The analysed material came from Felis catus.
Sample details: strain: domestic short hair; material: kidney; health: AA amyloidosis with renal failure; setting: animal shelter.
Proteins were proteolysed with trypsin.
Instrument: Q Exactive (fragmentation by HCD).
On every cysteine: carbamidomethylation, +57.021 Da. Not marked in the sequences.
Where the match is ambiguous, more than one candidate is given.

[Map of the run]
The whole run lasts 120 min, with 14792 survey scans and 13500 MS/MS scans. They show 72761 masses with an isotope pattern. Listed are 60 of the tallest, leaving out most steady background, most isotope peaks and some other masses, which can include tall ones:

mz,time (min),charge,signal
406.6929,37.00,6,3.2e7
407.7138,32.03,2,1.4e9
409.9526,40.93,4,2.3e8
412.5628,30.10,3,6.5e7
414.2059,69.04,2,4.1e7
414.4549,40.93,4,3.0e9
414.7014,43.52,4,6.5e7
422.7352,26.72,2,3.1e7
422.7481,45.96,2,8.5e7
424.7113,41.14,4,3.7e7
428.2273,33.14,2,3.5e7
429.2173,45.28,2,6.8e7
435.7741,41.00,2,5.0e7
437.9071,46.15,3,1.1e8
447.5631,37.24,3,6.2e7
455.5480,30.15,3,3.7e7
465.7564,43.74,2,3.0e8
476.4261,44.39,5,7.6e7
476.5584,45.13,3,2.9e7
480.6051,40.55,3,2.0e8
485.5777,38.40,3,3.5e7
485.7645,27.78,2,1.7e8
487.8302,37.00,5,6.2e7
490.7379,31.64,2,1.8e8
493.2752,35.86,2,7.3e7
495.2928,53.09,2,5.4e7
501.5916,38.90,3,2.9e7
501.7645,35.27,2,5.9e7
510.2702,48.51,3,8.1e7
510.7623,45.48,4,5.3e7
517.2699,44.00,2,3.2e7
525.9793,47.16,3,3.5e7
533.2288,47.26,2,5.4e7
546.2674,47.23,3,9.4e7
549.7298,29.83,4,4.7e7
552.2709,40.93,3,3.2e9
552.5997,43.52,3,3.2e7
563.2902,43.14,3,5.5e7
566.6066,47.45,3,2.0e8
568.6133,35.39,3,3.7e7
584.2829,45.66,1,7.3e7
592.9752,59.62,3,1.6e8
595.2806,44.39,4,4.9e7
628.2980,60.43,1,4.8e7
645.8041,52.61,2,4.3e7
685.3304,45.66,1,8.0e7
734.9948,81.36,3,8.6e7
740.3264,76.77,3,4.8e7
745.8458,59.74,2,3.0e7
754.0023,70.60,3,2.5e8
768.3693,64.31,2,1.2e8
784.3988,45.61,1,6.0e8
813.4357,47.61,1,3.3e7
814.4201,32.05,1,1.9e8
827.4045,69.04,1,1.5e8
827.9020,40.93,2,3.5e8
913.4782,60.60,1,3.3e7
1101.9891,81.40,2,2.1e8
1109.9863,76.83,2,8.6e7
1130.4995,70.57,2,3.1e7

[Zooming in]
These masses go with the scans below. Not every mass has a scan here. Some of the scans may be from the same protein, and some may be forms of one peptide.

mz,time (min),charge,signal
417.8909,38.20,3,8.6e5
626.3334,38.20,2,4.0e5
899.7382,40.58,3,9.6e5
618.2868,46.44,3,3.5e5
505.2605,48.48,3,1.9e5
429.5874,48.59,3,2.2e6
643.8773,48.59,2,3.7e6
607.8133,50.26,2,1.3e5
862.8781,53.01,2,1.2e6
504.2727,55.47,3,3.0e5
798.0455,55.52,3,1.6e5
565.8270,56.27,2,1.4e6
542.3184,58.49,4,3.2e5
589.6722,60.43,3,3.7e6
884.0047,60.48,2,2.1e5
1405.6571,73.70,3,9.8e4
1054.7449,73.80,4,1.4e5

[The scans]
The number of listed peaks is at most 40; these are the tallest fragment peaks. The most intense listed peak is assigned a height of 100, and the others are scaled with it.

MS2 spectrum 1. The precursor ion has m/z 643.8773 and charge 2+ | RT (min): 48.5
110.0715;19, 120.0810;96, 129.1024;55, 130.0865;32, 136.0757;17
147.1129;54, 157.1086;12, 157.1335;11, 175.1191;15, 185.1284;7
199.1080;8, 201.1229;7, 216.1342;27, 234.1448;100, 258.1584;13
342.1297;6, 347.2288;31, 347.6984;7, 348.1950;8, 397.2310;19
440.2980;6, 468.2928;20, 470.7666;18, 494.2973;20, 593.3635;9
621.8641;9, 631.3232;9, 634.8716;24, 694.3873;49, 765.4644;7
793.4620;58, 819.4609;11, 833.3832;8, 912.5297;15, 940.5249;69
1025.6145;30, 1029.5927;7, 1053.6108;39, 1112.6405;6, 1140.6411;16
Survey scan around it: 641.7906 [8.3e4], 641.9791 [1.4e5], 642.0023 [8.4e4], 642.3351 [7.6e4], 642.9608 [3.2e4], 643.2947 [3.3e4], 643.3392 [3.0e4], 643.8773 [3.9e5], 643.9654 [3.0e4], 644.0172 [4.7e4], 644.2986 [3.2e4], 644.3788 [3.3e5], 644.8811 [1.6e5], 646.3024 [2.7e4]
Ranked matches:
* RTPLPEVFLSK (0.99)
Peak identities: 120.0810 imm F | 129.1024 y1-H2O | 130.0865 y1-NH3 | 147.1129 y1 | 199.1080 int(TP) | 201.1229 int(LS) | 216.1342 y2-H2O | 234.1448 y2 | 258.1584 b2 | 347.2288 y3 | 347.6984 b6^2+ | 397.2310 b7^2+ | 440.2980 a4 | 468.2928 b4 | 470.7666 b8^2+ | 494.2973 y4 | 593.3635 y5 | 634.8716 precursor-H2O^2+ | 694.3873 b6 | 765.4644 a7 | 793.4620 b7 | 819.4609 y7 | 912.5297 a8 | 940.5249 b8 | 1025.6145 a9 | 1029.5927 y9 | 1053.6108 b9 | 1112.6405 y10-H2O | 1140.6411 b10

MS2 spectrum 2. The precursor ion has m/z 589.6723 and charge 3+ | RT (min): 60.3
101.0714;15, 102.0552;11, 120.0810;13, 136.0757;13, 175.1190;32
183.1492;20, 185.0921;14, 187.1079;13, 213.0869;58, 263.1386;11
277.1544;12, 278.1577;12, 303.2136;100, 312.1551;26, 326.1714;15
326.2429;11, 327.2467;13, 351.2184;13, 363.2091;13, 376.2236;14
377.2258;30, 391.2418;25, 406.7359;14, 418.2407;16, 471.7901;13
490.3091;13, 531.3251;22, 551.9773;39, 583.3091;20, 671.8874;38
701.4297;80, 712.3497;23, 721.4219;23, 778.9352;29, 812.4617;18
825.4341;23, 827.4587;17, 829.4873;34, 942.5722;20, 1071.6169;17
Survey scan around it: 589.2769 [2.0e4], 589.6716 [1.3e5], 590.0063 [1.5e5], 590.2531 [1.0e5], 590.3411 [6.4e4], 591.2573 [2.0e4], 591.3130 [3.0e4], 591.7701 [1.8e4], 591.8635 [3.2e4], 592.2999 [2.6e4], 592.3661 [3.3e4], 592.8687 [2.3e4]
Ranked matches:
* LPDVSALELQGLIDKR (0.99)
Peak identities: 101.0714 imm Q | 102.0552 imm E | 175.1190 y1 | 183.1492 a2 | 185.0921 int(PD-CO) | 187.1079 int(VS) | 213.0869 int(PD) | 303.2136 y2 | 312.1551 int(PDV) | 326.1714 b3 | 351.2184 y6^2+ | 406.7359 y7-NH3^2+ | 418.2407 y3 | 471.7901 y8^2+ | 531.3251 y4 | 551.9773 y15^3+ | 583.3091 b6 | 671.8874 y12^2+ | 701.4297 y6 | 721.4219 y13^2+ | 778.9352 y14^2+ | 812.4617 y7-NH3 | 825.4341 b8 | 827.4587 y15^2+ | 829.4873 y7 | 942.5722 y8 | 1071.6169 y9

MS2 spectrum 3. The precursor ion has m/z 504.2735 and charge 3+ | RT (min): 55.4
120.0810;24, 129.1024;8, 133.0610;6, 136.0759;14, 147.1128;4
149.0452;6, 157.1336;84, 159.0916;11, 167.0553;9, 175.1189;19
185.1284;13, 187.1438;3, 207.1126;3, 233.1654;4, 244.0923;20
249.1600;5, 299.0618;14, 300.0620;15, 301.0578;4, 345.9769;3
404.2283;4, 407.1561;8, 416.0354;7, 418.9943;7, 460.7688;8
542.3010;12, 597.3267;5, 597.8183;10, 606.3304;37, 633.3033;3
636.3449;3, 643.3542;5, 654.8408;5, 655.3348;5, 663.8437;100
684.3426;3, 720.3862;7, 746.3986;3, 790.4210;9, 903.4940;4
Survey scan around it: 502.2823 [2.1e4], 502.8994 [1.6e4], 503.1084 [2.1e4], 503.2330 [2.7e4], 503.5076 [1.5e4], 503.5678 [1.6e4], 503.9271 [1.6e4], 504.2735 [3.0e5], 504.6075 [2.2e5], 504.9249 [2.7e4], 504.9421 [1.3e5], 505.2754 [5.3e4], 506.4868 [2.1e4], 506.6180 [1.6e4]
Ranked matches:
* AIDQYIFELSRR (0.99)
Peak identities: 120.0810 imm F | 136.0759 imm Y | 157.1336 a2 | 175.1189 y1 | 185.1284 b2 | 244.0923 int(DQ) | 404.2283 y6^2+ | 407.1561 int(DQY) | 460.7688 y7^2+ | 542.3010 y8^2+ | 597.3267 y9-H2O^2+ | 597.8183 y9-NH3^2+ | 606.3304 y9^2+ | 643.3542 y5-NH3 | 654.8408 y10-H2O^2+ | 655.3348 y10-NH3^2+ | 663.8437 y10^2+ | 720.3862 y11^2+ | 790.4210 y6-NH3

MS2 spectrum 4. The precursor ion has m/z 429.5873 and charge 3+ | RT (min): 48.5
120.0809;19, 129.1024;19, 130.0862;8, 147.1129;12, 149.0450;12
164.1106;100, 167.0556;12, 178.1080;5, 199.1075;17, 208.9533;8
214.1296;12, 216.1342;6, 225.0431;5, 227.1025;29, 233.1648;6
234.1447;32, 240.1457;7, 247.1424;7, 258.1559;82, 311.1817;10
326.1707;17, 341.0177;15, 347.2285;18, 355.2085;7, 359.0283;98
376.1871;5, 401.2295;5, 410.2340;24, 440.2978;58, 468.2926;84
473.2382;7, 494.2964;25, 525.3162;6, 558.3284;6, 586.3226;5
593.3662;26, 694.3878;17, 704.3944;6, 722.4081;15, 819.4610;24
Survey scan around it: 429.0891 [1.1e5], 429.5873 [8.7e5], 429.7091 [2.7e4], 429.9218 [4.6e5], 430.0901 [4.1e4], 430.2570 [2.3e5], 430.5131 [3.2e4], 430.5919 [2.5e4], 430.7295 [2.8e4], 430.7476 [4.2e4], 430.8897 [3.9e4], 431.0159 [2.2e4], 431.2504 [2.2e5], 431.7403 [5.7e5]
Same neutral mass as scan 1, at another charge and at about the same time. Recurring here: that scan's b4, b6, y1, y2, y3, y4, y5 and y7.
Ranked matches:
* RTPLPEVFLSK (0.99)
Peak identities: 120.0809 imm F | 129.1024 y1-H2O | 130.0862 y1-NH3 | 147.1129 y1 | 178.1080 b3^2+ | 199.1075 int(TP) | 216.1342 y2-H2O | 227.1025 int(PE) | 234.1447 y2 | 240.1457 b2-H2O | 247.1424 int(VF) | 258.1559 b2 | 326.1707 int(PEV) | 347.2285 y3 | 355.2085 b3 | 376.1871 int(EVF) | 401.2295 y7-H2O^2+ | 410.2340 y7^2+ | 440.2978 a4 | 468.2926 b4 | 473.2382 int(PEVF) | 494.2964 y4 | 586.3226 int(PEVFL) | 593.3662 y5 | 694.3878 b6 | 704.3944 y6-H2O | 722.4081 y6 | 819.4610 y7

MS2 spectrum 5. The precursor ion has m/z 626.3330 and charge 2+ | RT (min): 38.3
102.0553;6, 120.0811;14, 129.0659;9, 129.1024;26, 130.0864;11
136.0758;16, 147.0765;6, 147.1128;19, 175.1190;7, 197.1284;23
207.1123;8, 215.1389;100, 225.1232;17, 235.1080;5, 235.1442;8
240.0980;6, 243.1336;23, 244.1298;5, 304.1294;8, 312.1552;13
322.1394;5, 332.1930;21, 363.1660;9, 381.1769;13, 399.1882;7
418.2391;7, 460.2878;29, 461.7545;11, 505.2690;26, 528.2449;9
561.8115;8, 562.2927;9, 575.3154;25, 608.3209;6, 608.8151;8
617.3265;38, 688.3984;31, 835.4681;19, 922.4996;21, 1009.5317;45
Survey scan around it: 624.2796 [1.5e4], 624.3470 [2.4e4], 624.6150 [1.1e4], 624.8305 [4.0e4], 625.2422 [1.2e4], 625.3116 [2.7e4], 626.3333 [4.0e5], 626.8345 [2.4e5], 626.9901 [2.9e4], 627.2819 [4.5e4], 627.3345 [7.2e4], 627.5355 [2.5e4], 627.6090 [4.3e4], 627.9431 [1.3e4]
Ranked matches:
* ELSSFIDKGQK (0.99)
Peak identities: 102.0553 a1 | 120.0811 imm F | 129.1024 y1-H2O | 130.0864 y1-NH3 | 147.1128 y1 | 207.1123 int(SF-CO) | 215.1389 a2 | 225.1232 b2-H2O | 235.1080 int(SF) | 243.1336 b2 | 244.1298 int(DK) | 304.1294 int(SSF-H2O) | 312.1552 b3-H2O | 322.1394 int(SSF) | 332.1930 y3 | 399.1882 b4-H2O | 418.2391 y7^2+ | 460.2878 y4 | 461.7545 y8^2+ | 505.2690 y9^2+ | 561.8115 y10^2+ | 575.3154 y5 | 617.3265 precursor-H2O^2+ | 688.3984 y6 | 835.4681 y7 | 922.4996 y8 | 1009.5317 y9

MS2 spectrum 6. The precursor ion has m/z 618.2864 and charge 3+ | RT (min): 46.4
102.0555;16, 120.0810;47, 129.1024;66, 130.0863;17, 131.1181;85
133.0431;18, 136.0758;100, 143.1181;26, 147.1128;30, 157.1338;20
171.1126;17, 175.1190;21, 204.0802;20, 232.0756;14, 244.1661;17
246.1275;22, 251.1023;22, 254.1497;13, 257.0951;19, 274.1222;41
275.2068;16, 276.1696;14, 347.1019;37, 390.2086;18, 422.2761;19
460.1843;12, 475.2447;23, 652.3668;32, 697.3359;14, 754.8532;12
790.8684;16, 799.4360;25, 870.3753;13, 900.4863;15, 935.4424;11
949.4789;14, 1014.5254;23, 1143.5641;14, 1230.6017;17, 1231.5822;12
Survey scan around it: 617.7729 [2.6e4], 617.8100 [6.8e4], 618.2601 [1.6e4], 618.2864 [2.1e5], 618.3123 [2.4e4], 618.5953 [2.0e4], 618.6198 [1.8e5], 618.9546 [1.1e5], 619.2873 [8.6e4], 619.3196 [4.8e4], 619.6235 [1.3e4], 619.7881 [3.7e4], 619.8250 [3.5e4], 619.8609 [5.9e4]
Ranked matches:
* LCADYSENTFTEFKK (0.99)
Peak identities: 102.0555 imm E | 120.0810 imm F | 129.1024 y1-H2O | 130.0863 y1-NH3 | 133.0431 imm C(cam) | 136.0758 imm Y | 147.1128 y1 | 204.0802 int(CA-CO) | 232.0756 int(CA) | 246.1275 a2 | 251.1023 int(YS) | 274.1222 b2 | 275.2068 y2 | 276.1696 int(FK) | 347.1019 int(CAD) | 422.2761 y3 | 460.1843 b4 | 652.3668 y5 | 697.3359 y11^2+ | 754.8532 y12^2+ | 799.4360 y6 | 870.3753 y14^2+ | 900.4863 y7 | 1014.5254 y8 | 1143.5641 y9 | 1230.6017 y10

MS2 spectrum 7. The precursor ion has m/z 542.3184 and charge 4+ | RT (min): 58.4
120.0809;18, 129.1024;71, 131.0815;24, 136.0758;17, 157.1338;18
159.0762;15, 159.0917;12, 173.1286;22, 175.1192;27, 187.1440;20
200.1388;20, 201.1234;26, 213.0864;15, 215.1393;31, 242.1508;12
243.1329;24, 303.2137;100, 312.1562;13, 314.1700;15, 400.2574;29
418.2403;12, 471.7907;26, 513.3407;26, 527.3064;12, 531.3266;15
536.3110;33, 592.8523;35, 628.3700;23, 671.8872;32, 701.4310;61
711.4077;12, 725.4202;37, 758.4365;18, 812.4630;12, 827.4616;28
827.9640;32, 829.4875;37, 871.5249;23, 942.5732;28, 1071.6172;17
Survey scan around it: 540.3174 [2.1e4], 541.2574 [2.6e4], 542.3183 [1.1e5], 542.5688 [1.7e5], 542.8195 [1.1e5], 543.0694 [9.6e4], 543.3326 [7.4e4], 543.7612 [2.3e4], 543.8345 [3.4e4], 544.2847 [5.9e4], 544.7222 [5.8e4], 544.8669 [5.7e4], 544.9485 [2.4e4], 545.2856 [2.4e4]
Compared with scan 2, the neutral mass is about 399.25 Da heavier. The peaks in common include scan 2's y4, y6, y7, y8, y8^2+, y9, y12^2+ and y15^2+. Shifted by that mass: that scan's b3 to 725.4202 (b7 here).
Ranked matches:
* LSAKLPDVSALELQGLIDKR (0.99)
Peak identities: 131.0815 int(SA-CO) | 159.0762 int(SA) | 173.1286 a2 | 175.1192 y1 | 200.1388 int(AK) | 201.1234 b2 | 213.0864 int(PD) | 215.1393 int(LE-CO) | 242.1508 int(LQ) | 243.1329 int(LE) | 303.2137 y2 | 312.1562 int(PDV) | 314.1700 int(ALE) | 400.2574 b4 | 418.2403 y3 | 471.7907 y8^2+ | 513.3407 b5 | 527.3064 y9-H2O^2+ | 531.3266 y4 | 536.3110 y9^2+ | 592.8523 y10^2+ | 628.3700 y11^2+ | 671.8872 y12^2+ | 701.4310 y6 | 725.4202 b7 | 812.4630 y7-NH3 | 827.4616 y15^2+ | 827.9640 y15^2+ M+1 | 829.4875 y7 | 942.5732 y8 | 1071.6172 y9

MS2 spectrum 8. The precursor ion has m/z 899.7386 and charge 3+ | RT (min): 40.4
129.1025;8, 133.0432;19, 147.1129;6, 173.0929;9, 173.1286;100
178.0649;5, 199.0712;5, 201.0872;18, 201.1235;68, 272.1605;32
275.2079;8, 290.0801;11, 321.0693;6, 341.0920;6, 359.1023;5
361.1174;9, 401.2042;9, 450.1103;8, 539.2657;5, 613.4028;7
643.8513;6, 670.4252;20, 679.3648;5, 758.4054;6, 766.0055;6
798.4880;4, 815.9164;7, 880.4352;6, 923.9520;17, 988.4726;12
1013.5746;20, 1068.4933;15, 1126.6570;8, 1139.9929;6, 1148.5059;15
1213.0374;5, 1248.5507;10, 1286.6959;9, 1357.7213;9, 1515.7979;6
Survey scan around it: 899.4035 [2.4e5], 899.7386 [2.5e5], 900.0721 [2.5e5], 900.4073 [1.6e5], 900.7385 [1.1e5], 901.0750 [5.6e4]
Ranked matches:
* SLAECCESEDSAACINTQGPQLKK selected as M+1 (0.99)
Peak identities: 129.1025 y1-H2O | 133.0432 imm C(cam) | 147.1129 y1 | 173.0929 int(AE-CO) | 173.1286 a2 | 201.0872 int(AE) | 201.1235 b2 | 272.1605 b3 | 275.2079 y2 | 290.0801 int(EC) | 321.0693 int(CC) | 361.1174 int(AEC) | 401.2042 b4 | 450.1103 int(ECC) | 613.4028 y5 | 643.8513 y11^2+ | 670.4252 y6 | 679.3648 y12^2+ | 758.4054 y14^2+ | 798.4880 y7 | 815.9164 y15^2+ | 880.4352 y16^2+ | 923.9520 y17^2+ | 988.4726 y18^2+ | 1013.5746 y9 | 1068.4933 y19^2+ | 1126.6570 y10 | 1139.9929 y20-NH3^2+ | 1148.5059 y20^2+ | 1213.0374 y21^2+ | 1248.5507 y22^2+ | 1286.6959 y11 | 1357.7213 y12 | 1515.7979 y14

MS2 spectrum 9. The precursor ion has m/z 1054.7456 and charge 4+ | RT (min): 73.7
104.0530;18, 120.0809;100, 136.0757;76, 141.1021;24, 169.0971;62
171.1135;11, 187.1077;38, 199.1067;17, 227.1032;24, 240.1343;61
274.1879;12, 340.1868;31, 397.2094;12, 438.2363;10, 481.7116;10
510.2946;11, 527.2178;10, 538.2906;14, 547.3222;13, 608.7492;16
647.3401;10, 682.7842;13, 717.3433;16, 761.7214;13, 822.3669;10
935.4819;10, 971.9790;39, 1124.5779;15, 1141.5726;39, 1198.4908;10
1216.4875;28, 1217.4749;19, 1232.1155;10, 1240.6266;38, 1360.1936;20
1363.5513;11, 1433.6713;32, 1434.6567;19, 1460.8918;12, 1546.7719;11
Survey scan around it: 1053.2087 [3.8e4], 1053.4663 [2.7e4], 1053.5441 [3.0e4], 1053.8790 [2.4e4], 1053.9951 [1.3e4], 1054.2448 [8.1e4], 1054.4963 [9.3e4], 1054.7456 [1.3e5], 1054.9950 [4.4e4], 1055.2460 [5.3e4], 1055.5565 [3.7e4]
Ranked matches:
* TPMDVFMCAYFMPAAPTPELPAVELPTGQDLCDKGNTK selected as M+3 (0.90)
Peak identities: 104.0530 imm M | 120.0809 imm F | 136.0757 imm Y | 141.1021 int(PA-CO) | 169.0971 int(PA) | 171.1135 a2 | 199.1067 b2 | 227.1032 int(PE) | 240.1343 int(PAA) | 340.1868 int(PEL) | 397.2094 int(PAVE) | 438.2363 int(PAAPT) | 510.2946 int(PAVEL) | 538.2906 int(PTPEL) | 547.3222 y5 | 717.3433 y13^2+ | 822.3669 b7 | 971.9790 y18^2+ | 1141.5726 y21^2+ | 1198.4908 b10-H2O | 1216.4875 b10 | 1232.1155 y23-NH3^2+ | 1240.6266 y23^2+ | 1360.1936 y26^2+ | 1363.5513 b11 | 1433.6713 y13 | 1546.7719 y14

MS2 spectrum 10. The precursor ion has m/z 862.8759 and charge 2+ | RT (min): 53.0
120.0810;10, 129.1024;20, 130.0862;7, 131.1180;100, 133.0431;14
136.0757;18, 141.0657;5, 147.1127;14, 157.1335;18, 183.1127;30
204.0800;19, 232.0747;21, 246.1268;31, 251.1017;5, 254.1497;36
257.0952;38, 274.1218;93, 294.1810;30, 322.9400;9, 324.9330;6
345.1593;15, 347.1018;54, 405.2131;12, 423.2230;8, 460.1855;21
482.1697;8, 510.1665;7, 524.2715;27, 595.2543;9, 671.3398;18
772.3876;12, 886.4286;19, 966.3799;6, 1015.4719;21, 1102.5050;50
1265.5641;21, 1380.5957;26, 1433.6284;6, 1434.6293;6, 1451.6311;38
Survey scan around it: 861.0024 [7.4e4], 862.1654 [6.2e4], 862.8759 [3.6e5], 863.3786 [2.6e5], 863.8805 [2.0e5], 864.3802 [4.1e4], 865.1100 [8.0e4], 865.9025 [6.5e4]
Compared with scan 6, the neutral mass is about 128.10 Da lighter. Shared peaks include that scan's b2, b4 and y1. Moved by the same mass: scan 6's y3 to 294.1810 (y2 here), y5 to 524.2715 (y4 here), y6 to 671.3398 (y5 here), y7 to 772.3876 (y6 here), y8 to 886.4286 (y7 here).
Ranked matches:
* LCADYSENTFTEFK (0.99)
Peak identities: 120.0810 imm F | 129.1024 y1-H2O | 130.0862 y1-NH3 | 133.0431 imm C(cam) | 136.0757 imm Y | 147.1127 y1 | 204.0800 int(CA-CO) | 232.0747 int(CA) | 246.1268 a2 | 251.1017 int(YS) | 274.1218 b2 | 294.1810 y2 | 345.1593 b3 | 347.1018 int(CAD) | 405.2131 y3-H2O | 423.2230 y3 | 460.1855 b4 | 510.1665 int(CADY) | 524.2715 y4 | 671.3398 y5 | 772.3876 y6 | 886.4286 y7 | 1015.4719 y8 | 1102.5050 y9 | 1265.5641 y10 | 1380.5957 y11 | 1433.6284 y12-H2O | 1434.6293 y12-H2O M+1 | 1451.6311 y12

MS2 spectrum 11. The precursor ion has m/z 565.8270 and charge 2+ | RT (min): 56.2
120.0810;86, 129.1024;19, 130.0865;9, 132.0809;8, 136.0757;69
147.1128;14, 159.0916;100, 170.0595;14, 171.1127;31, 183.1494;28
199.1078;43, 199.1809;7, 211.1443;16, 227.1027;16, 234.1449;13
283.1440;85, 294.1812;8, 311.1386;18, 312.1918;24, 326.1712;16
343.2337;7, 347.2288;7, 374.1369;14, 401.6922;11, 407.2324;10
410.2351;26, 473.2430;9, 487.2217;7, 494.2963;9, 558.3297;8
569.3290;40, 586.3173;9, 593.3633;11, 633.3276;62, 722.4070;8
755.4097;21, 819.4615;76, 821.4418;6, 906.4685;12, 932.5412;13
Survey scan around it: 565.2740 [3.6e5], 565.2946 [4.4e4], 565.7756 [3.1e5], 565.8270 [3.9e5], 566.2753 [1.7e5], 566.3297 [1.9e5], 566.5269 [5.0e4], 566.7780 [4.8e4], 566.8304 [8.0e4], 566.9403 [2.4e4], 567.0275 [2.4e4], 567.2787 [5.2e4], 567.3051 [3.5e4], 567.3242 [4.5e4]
Against scan 1, this peptide measures about 156.10 Da lighter. The peaks in common include scan 1's y1, y2, y3, y4, y5 and y7. Moved by the same mass: that scan's b4 to 312.1918 (b3 here).
Ranked matches:
* TPLPEVFLSK (0.99)
Peak identities: 120.0810 imm F | 129.1024 y1-H2O | 130.0865 y1-NH3 | 147.1128 y1 | 171.1127 a2 | 199.1078 b2 | 234.1449 y2 | 294.1812 b3-H2O | 312.1918 b3 | 326.1712 int(PEV) | 347.2288 y3 | 410.2351 y7^2+ | 473.2430 int(PEVF) | 494.2963 y4 | 593.3633 y5 | 722.4070 y6 | 819.4615 y7 | 932.5412 y8

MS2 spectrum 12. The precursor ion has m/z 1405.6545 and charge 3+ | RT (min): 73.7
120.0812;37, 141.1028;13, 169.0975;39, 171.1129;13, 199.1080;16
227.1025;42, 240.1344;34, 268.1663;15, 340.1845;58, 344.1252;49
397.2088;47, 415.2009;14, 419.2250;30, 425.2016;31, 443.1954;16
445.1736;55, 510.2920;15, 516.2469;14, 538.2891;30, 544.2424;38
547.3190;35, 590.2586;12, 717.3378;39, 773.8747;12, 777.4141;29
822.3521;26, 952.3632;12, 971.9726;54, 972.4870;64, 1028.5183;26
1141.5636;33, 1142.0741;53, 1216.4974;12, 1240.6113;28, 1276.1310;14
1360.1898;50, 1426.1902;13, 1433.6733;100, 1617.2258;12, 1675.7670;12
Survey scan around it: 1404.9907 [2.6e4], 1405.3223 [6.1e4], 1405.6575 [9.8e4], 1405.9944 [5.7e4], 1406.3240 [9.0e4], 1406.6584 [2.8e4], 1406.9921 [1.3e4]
Ranked matches:
* TPMDVFMCAYFMPAAPTPELPAVELPTGQDLCDKGNTK selected as M+2 (0.90)
Peak identities: 120.0812 imm F | 141.1028 int(PA-CO) | 169.0975 int(PA) | 171.1129 a2 | 199.1080 b2 | 227.1025 int(PE) | 240.1344 int(PAA) | 268.1663 int(PAV) | 340.1845 int(PEL) | 344.1252 int(PMD) | 397.2088 int(PAVE) | 419.2250 y4 | 425.2016 int(PTPE) | 443.1954 int(PMDV) | 445.1736 b4 | 510.2920 int(PAVEL) | 516.2469 a5 | 538.2891 int(PTPEL) | 544.2424 b5 | 547.3190 y5 | 590.2586 int(PMDVF) | 717.3378 y13^2+ | 773.8747 y14^2+ | 822.3521 b7 | 971.9726 y18^2+ | 1028.5183 y19^2+ | 1141.5636 y21^2+ | 1142.0741 y21^2+ M+1 | 1216.4974 b10 | 1240.6113 y23^2+ | 1276.1310 y24^2+ | 1360.1898 y26^2+ | 1433.6733 y13 | 1675.7670 y15

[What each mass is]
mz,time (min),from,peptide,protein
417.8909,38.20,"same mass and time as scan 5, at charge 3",ELSSFIDKGQK,Vitamin D-binding protein (A0ABI7XRM3)
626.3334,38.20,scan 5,ELSSFIDKGQK,Vitamin D-binding protein (A0ABI7XRM3)
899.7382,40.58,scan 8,SLAECCESEDSAACINTQGPQLKK selected as M+1,Vitamin D-binding protein (A0ABI7XRM3)
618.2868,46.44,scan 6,LCADYSENTFTEFKK,Vitamin D-binding protein (A0ABI7XRM3)
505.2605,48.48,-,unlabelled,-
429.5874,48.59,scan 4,RTPLPEVFLSK,Vitamin D-binding protein (A0ABI7XRM3)
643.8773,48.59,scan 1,RTPLPEVFLSK,Vitamin D-binding protein (A0ABI7XRM3)
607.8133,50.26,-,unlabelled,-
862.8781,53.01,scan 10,LCADYSENTFTEFK,Vitamin D-binding protein (A0ABI7XRM3)
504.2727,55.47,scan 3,AIDQYIFELSRR,Vitamin D-binding protein (A0ABI7XRM3)
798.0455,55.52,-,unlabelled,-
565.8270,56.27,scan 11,TPLPEVFLSK,Vitamin D-binding protein (A0ABI7XRM3)
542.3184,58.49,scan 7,LSAKLPDVSALELQGLIDKR,Vitamin D-binding protein (A0ABI7XRM3)
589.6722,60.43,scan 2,LPDVSALELQGLIDKR,Vitamin D-binding protein (A0ABI7XRM3)
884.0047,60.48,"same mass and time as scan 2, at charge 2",LPDVSALELQGLIDKR,Vitamin D-binding protein (A0ABI7XRM3)
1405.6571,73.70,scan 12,TPMDVFMCAYFMPAAPTPELPAVELPTGQDLCDKGNTK selected as M+2,Vitamin D-binding protein (A0ABI7XRM3)
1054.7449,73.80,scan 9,TPMDVFMCAYFMPAAPTPELPAVELPTGQDLCDKGNTK selected as M+3,Vitamin D-binding protein (A0ABI7XRM3)

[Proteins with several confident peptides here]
- Scans 1, 2, 3, 4, 5, 6, 7, 8, 9, 10, 11 and 12: 10 peptides of Vitamin D-binding protein (GC, A0ABI7XRM3). These scans cover residues 304-363, 371-420 and 426-445 of its 474 residues.